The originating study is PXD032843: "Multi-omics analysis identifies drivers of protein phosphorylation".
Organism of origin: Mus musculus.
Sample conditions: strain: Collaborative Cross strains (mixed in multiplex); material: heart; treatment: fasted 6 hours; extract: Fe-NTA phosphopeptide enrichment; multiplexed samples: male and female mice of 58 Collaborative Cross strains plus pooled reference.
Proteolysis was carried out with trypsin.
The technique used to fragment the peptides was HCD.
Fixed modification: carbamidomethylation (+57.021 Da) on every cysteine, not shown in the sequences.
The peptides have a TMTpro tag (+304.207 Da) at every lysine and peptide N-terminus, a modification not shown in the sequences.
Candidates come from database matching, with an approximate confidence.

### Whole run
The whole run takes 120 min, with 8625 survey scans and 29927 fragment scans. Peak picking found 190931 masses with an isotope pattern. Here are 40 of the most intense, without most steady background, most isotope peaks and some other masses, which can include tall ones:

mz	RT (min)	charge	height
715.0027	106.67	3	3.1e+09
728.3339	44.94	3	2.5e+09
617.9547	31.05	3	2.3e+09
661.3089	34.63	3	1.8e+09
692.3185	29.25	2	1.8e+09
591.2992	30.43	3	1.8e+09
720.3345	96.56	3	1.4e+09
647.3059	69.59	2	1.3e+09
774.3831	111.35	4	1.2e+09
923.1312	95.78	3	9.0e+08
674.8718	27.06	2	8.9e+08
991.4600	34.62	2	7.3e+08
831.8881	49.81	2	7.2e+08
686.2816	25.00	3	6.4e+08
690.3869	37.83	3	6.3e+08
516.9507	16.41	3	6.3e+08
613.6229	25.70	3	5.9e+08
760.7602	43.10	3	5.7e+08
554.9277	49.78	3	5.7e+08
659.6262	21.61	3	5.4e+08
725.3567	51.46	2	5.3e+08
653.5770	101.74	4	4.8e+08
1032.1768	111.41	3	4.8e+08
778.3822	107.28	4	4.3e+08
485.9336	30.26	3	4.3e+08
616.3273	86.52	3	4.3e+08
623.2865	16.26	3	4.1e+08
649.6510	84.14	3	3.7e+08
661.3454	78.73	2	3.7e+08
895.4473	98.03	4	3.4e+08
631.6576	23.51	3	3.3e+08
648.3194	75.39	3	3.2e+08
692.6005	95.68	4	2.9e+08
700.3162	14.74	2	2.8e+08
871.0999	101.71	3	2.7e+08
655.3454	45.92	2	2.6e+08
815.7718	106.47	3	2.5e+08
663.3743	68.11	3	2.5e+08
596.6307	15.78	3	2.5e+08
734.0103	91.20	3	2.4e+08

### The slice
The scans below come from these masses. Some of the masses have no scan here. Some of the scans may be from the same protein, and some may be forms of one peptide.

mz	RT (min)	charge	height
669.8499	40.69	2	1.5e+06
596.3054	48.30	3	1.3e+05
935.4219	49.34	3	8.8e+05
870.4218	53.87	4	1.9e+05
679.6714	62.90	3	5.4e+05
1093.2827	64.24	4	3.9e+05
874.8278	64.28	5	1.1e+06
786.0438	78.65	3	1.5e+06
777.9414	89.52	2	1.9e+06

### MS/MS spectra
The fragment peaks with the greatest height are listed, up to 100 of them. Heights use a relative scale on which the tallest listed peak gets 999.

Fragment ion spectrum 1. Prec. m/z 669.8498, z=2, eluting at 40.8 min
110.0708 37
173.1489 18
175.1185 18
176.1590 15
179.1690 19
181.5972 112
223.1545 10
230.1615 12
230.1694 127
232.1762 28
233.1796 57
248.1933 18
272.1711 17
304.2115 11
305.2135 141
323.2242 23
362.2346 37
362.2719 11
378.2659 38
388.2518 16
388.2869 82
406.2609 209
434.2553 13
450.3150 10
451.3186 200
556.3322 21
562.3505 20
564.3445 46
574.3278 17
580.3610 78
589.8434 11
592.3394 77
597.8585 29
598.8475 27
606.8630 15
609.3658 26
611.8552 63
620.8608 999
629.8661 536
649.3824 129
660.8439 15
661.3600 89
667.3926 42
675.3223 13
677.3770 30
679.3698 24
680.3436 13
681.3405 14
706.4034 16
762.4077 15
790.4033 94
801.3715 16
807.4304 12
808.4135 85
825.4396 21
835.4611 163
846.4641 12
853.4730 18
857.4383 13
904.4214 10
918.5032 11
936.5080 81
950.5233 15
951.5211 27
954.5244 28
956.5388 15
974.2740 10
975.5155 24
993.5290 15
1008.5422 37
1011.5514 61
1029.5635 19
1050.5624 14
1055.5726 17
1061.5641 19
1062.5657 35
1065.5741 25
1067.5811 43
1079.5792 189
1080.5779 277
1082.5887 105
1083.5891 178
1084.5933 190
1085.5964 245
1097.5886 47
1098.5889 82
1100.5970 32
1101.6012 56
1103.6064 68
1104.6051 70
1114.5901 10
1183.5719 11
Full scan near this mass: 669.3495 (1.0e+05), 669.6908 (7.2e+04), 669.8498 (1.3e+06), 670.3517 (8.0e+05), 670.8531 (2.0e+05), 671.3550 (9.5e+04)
Peak assignments: no assignments
Assignment: unidentified

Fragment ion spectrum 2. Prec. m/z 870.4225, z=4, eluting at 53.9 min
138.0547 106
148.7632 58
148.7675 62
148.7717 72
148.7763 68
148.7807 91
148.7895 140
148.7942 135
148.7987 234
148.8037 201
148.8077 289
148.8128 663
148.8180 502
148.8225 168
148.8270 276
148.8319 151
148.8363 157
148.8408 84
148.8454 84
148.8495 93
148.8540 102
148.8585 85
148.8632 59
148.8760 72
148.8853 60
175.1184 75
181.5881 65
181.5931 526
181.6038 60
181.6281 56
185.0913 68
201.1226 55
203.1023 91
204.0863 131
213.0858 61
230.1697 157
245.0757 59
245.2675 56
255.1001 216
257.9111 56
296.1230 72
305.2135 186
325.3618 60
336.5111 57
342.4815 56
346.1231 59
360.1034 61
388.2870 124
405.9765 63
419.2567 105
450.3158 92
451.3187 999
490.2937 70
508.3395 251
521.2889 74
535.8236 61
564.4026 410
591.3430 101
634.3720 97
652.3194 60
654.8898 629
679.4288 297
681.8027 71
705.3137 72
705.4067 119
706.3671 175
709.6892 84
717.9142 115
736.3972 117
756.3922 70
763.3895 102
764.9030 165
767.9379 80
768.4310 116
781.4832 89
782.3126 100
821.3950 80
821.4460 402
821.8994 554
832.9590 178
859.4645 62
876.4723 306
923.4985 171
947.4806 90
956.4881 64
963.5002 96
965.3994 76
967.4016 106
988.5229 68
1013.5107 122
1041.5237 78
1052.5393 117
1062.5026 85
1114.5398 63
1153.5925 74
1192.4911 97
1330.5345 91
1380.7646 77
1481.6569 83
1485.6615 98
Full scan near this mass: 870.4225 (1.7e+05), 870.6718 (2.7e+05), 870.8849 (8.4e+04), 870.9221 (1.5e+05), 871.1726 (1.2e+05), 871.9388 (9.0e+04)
Peak assignments: 451.3187: y1, 564.4026: y2, 679.4288: y3, 923.4985: y5, 1052.5393: y6, 1153.5925: y7, 419.2567: b1, 490.2937: b2, 591.3430: b3, 706.3671: b4, 763.3895: b5, 876.4723: b6, 654.8898: b7^2, 1062.5026: b14^2, 717.9142: b9-H3PO4^2, 768.4310: b10-H3PO4^2, 832.9590: b11-H3PO4^2, 956.4881: b13-H3PO4^2, 1013.5107: b14-H3PO4^2, 346.1231: internal TED, 360.1034: internal DED, 305.2135: tag ion
Assignment: NATDGIKGS[+79.9663]TESCNTTTEDEDLK - probable; else NATDGIKGST[+79.9663]ESCNTTTEDEDLK - outside chance
The peaks do not settle the modification site.
Source protein: Calcium/calmodulin-dependent protein kinase type II subunit gamma (Camk2g, Q923T9)

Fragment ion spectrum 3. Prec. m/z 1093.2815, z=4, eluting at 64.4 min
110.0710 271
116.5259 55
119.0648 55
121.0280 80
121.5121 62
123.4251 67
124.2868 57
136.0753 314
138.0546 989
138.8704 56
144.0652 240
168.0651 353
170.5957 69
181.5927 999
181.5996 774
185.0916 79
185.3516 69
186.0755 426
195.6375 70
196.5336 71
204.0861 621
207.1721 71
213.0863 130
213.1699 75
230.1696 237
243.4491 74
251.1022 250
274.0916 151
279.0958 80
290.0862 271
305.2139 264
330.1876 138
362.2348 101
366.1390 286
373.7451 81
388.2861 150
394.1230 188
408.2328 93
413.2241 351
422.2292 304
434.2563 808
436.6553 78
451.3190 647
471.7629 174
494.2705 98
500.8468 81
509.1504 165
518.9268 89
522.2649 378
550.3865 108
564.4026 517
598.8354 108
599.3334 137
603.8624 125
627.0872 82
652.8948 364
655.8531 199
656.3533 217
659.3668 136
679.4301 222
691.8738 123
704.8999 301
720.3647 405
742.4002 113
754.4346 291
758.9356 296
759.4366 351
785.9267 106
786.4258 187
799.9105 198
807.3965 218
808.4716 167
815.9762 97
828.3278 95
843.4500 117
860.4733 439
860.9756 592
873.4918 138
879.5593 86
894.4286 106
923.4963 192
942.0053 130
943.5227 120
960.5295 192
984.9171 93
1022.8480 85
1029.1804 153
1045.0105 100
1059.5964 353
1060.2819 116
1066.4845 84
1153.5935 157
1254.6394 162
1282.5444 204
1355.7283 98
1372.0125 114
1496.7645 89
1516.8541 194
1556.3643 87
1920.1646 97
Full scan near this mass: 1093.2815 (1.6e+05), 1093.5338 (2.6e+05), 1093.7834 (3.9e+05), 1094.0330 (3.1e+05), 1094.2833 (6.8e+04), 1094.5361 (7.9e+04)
Peak assignments: 451.3190: y1, 564.4026: y2, 679.4301: y3, 808.4716: y4, 923.4963: y5, 1153.5935: y7, 1254.6394: y8, 434.2563: b1, 659.3668: b3, 960.5295: b6, 1059.5964: b7, 598.8354: b8^2, 655.8531: b9^2, 742.4002: b4-H2O, 843.4500: b5-H2O, 110.0710: immonium H, 305.2139: tag ion, 599.3334: b8^2 M+1, 656.3533: b9^2 M+1
Assignment: EPQTTVVHNATDGIKGS[+79.9663]TESCNTTTEDEDLK - outside chance; else EPQTTVVHNATDGIKGSTES[+79.9663]CNTTTEDEDLK - outside chance; else EPQTTVVHNAT[+79.9663]DGIKGSTESCNTTTEDEDLK - outside chance; else EPQTTVVHNATDGIKGST[+79.9663]ESCNTTTEDEDLK - outside chance
The peaks do not settle the modification site.
Source protein: Calcium/calmodulin-dependent protein kinase type II subunit gamma (Camk2g, Q923T9), if the peptide is right

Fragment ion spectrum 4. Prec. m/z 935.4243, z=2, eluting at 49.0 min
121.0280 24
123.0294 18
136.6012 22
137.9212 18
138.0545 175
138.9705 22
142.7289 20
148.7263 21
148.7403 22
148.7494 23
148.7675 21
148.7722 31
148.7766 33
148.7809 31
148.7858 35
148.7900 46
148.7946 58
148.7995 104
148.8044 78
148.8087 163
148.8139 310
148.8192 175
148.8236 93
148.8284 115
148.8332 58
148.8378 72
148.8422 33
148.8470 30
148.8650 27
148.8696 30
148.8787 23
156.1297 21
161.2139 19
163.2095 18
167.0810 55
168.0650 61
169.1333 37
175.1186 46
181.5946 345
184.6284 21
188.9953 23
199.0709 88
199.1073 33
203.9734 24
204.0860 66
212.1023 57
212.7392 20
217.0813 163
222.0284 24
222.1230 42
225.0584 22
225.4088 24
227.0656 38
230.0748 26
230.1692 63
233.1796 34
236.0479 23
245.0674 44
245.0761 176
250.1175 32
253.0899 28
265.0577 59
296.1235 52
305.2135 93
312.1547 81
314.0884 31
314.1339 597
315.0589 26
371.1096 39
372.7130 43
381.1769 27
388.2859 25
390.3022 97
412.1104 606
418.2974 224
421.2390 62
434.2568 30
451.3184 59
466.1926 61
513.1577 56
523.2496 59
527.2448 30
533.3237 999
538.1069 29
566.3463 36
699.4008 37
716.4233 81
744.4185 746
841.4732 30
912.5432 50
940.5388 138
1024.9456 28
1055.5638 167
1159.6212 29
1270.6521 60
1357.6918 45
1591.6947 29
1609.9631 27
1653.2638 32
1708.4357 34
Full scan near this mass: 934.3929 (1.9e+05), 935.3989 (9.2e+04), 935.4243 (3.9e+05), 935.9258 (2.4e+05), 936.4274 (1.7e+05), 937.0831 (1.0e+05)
Peak assignments: 315.0589: y2, 412.1104: y3, 513.1577: y4, 418.2974: b1, 533.3237: b2, 744.4185: b4, 841.4732: b5, 940.5388: b6, 1055.5638: b7, 1270.6521: b9, 1357.6918: b10, 217.0813: y2-H3PO4, 314.1339: y3-H3PO4, 390.3022: a1, 716.4233: a4, 912.5432: a6, 199.1073: internal TP, 212.1023: internal PN, 265.0577: internal PS[+79.9663], 312.1547: internal PVD, 523.2496: internal PNPVD, 527.2448: internal PVDSQ, 305.2135: tag ion
Assignment: IDPNPVDSQSTPS[+79.9663]E - secure
Source protein: TIP41-like protein (Tiprl, Q8BH58)

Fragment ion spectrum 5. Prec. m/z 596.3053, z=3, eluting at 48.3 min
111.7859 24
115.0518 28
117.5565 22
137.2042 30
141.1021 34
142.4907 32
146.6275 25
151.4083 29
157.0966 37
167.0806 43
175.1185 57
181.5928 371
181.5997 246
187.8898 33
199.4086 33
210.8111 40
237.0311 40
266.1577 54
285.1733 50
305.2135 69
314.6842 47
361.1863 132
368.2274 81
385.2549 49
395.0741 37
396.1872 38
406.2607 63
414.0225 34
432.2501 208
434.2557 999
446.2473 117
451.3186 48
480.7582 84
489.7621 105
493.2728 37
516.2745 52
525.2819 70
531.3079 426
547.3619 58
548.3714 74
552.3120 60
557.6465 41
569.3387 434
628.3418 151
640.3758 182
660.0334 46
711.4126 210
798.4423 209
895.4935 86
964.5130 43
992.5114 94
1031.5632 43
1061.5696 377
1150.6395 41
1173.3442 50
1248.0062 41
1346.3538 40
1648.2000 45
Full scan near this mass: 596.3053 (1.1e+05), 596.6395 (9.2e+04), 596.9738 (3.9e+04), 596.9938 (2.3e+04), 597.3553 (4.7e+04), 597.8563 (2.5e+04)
Peak assignments: 175.1185: y1, 385.2549: y3, 569.3387: y5, 285.1733: y5^2, 640.3758: y6, 711.4126: y7, 798.4423: y8, 895.4935: y9, 434.2557: b1, 531.3079: b2, 368.2274: y3-NH3, 552.3120: y5-NH3, 964.5130: y10-H3PO4, 1061.5696: y11-H3PO4, 628.3418: y13-H3PO4^2, 406.2607: a1, 305.2135: tag ion
Assignment: EPPPS[+79.9663]PSAAPSPLR - secure
Source protein: T-box transcription factor TBX2 (Tbx2, Q60707)

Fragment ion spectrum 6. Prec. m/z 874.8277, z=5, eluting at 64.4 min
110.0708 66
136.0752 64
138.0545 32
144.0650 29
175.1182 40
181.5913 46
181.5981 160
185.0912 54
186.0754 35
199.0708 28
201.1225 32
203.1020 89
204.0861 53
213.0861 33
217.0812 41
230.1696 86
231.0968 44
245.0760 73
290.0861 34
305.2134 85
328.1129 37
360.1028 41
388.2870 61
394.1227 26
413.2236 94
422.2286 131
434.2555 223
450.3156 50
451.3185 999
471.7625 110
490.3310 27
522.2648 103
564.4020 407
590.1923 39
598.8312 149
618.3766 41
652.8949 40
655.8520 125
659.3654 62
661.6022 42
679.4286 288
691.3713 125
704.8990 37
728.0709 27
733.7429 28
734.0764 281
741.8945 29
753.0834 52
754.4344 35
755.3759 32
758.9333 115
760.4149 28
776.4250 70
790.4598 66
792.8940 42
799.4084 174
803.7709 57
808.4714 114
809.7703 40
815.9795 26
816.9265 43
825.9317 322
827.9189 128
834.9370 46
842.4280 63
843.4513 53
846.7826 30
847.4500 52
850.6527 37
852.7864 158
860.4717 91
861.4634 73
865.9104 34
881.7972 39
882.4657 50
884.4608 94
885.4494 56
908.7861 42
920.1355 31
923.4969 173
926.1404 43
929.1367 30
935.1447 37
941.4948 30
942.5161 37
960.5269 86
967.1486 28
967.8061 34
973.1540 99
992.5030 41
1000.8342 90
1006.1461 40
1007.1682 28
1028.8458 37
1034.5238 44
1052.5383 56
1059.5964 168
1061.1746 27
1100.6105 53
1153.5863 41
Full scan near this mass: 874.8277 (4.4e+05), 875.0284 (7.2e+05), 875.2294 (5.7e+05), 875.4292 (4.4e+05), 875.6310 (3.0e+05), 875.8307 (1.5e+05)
Peak assignments: 451.3185: y1, 564.4020: y2, 679.4286: y3, 808.4714: y4, 923.4969: y5, 1052.5383: y6, 1153.5863: y7, 434.2555: b1, 659.3654: b3, 760.4149: b4, 861.4634: b5, 960.5269: b6, 1059.5964: b7, 598.8312: b8^2, 655.8520: b9^2, 691.3713: b10^2, 741.8945: b11^2, 799.4084: b12^2, 827.9189: b13^2, 884.4608: b14^2, 1100.6105: b15^2, 734.0764: b15^3, 753.0834: b16^3, 967.8061: b21^3, 790.4598: y4-H2O, 1034.5238: y6-H2O, 843.4513: b5-H2O, 942.5161: b6-H2O, 185.0912: internal TT-H2O, 199.0708: internal TD-H2O, 201.1225: internal TV, 203.1020: internal TT, 213.0861: internal TE-H2O, 217.0812: internal TD, 231.0968: internal TE, 245.0760: internal ED, 360.1028: internal DED, 490.3310: internal KG, 110.0708: immonium H, 305.2134: tag ion
Assignment: EPQTTVVHNATDGIKGSTES[+79.9663]CNTTTEDEDLK - outside chance; else EPQTTVVHNATDGIKGS[+79.9663]TESCNTTTEDEDLK - outside chance; else EPQTTVVHNATDGIKGST[+79.9663]ESCNTTTEDEDLK - outside chance; else EPQTTVVHNATDGIKGSTESCNT[+79.9663]TTEDEDLK - outside chance
The peaks do not settle the modification site.
Source protein: Calcium/calmodulin-dependent protein kinase type II subunit gamma (Camk2g, Q923T9)

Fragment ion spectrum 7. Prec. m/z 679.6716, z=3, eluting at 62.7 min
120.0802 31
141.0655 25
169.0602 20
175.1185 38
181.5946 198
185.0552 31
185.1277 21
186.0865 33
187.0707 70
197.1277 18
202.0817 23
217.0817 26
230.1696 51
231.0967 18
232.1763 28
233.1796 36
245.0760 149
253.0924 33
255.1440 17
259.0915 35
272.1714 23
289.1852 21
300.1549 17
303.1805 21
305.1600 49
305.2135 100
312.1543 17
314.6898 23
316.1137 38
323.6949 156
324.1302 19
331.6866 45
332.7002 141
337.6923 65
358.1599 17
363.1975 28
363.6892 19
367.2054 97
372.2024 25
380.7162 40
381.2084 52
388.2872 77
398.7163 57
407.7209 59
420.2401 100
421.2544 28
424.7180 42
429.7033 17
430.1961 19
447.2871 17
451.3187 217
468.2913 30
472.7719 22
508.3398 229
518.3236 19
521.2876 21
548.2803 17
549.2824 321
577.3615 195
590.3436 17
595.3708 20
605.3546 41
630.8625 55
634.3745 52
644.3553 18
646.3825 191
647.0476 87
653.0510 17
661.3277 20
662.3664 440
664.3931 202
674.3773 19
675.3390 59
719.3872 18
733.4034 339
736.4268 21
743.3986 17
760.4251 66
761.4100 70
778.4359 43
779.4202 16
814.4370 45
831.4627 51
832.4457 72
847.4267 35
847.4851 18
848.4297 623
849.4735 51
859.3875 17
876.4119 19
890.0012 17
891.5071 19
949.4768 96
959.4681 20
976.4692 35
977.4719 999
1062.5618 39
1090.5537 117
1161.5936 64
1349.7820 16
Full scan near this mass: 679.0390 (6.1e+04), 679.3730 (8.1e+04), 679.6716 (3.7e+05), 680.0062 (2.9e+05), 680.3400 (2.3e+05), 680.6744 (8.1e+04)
Peak assignments: 451.3187: y1, 508.3398: y2, 675.3390: y3, 876.4119: y5, 420.2401: b1, 549.2824: b2, 662.3664: b3, 733.4034: b4, 848.4297: b5, 977.4719: b6, 1090.5537: b7, 1161.5936: b8, 577.3615: y3-H3PO4, 289.1852: y3-H3PO4^2, 664.3931: y4-H3PO4, 332.7002: y4-H3PO4^2, 778.4359: y5-H3PO4, 859.3875: y5-NH3, 429.7033: y5-H2O^2, 430.1961: y5-NH3^2, 849.4735: y6-H3PO4, 644.3553: b3-H2O, 959.4681: b6-H2O, 521.2876: a2, 634.3745: a3, 949.4768: a6, 1062.5618: a7, 185.1277: internal LA, 186.0865: internal AN, 187.0707: internal AD, 202.0817: internal NS, 217.0817: internal DE-CO, 245.0760: internal DE, 300.1549: internal LAD, 316.1137: internal ADE, 358.1599: internal DEI, 305.2135: tag ion
Assignment: DELADEIANSS[+79.9663]GK - secure
Source protein: Myosin-9 (Myh9, Q8VDD5)

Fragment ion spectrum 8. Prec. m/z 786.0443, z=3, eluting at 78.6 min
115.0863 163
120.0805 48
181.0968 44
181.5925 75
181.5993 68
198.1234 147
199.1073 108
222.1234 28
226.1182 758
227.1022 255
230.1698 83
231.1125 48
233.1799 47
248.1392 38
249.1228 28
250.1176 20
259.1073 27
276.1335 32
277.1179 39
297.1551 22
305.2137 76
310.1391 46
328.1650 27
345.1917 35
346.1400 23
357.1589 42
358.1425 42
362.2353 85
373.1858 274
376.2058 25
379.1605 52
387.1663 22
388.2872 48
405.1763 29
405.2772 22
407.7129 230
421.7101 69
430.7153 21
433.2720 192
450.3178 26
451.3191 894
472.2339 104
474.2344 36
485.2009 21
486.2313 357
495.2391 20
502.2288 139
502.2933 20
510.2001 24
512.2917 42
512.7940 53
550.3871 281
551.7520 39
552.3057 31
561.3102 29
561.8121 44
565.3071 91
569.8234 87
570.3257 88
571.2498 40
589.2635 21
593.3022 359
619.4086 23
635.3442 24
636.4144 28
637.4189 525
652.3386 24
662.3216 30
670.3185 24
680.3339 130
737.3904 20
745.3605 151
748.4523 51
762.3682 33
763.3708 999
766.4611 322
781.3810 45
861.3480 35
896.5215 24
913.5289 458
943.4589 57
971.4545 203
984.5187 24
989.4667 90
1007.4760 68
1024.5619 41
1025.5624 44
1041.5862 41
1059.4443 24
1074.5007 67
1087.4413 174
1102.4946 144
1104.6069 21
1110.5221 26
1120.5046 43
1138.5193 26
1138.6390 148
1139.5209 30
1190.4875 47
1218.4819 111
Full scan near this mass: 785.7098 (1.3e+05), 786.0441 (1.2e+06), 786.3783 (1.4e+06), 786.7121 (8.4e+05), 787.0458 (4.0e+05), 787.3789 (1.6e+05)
Peak assignments: 451.3191: y1, 550.3871: y2, 637.4189: y3, 766.4611: y4, 913.5289: y5, 1041.5862: y6, 1138.6390: y7, 569.8234: y7^2, 635.3442: y8^2, 362.2353: b1, 433.2720: b2, 593.3022: b3, 680.3339: b4, 861.3480: b5, 1087.4413: b7, 1218.4819: b8, 619.4086: y3-H2O, 748.4523: y4-H2O, 1024.5619: y6-NH3, 512.2917: y6-H2O^2, 561.3102: y7-NH3^2, 662.3216: b4-H2O, 763.3708: b5-H3PO4, 989.4667: b7-H3PO4, 1120.5046: b8-H3PO4, 405.2772: a2, 565.3071: a3, 652.3386: a4, 1059.4443: a7, 1190.4875: a8, 198.1234: internal PQ-CO, 199.1073: internal PE-CO, 226.1182: internal PQ, 227.1022: internal PE, 248.1392: internal QF-CO, 249.1228: internal FE-CO, 259.1073: internal FE-H2O, 276.1335: internal QF, 277.1179: internal FE, 357.1589: internal MPQ, 358.1425: internal PEM, 373.1858: internal PQF, 387.1663: internal QFE-H2O, 405.1763: internal QFE, 502.2288: internal PQFE, 589.2635: internal PQFES, 120.0805: immonium F, 305.2137: tag ion, 512.7940: y6-H2O^2 M+1, 570.3257: y7^2 M+1, 1025.5624: y6-NH3 M+1
Assignment: GACST[+79.9663]PEMPQFESVK - secure
Source protein: Band 4.1-like protein 1 (Epb41l1, Q9Z2H5)

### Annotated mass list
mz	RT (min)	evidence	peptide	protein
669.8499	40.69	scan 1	unknown	-
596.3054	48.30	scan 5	EPPPS[+79.9663]PSAAPSPLR	Tbx2
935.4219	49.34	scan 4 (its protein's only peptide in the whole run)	IDPNPVDSQSTPS[+79.9663]E	Tiprl (rests on one peptide)
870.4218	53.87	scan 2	NATDGIKGS[+79.9663]TESCNTTTEDEDLK (site uncertain)	Camk2g
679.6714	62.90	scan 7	DELADEIANSS[+79.9663]GK	Myh9
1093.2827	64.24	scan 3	EPQTTVVHNATDGIKGS[+79.9663]TESCNTTTEDEDLK (only a guess)	Camk2g, if the peptide is right
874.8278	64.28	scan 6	EPQTTVVHNATDGIKGSTES[+79.9663]CNTTTEDEDLK (site uncertain)	Camk2g
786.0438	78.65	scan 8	GACST[+79.9663]PEMPQFESVK	Epb41l1
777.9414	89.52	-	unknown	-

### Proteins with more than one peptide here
- Scans 2 and 6: 2 peptides of Calcium/calmodulin-dependent protein kinase type II subunit gamma (Camk2g, Q923T9). These scans cover residues 365-395 of its 529 residues. Scan 3 may belong here too.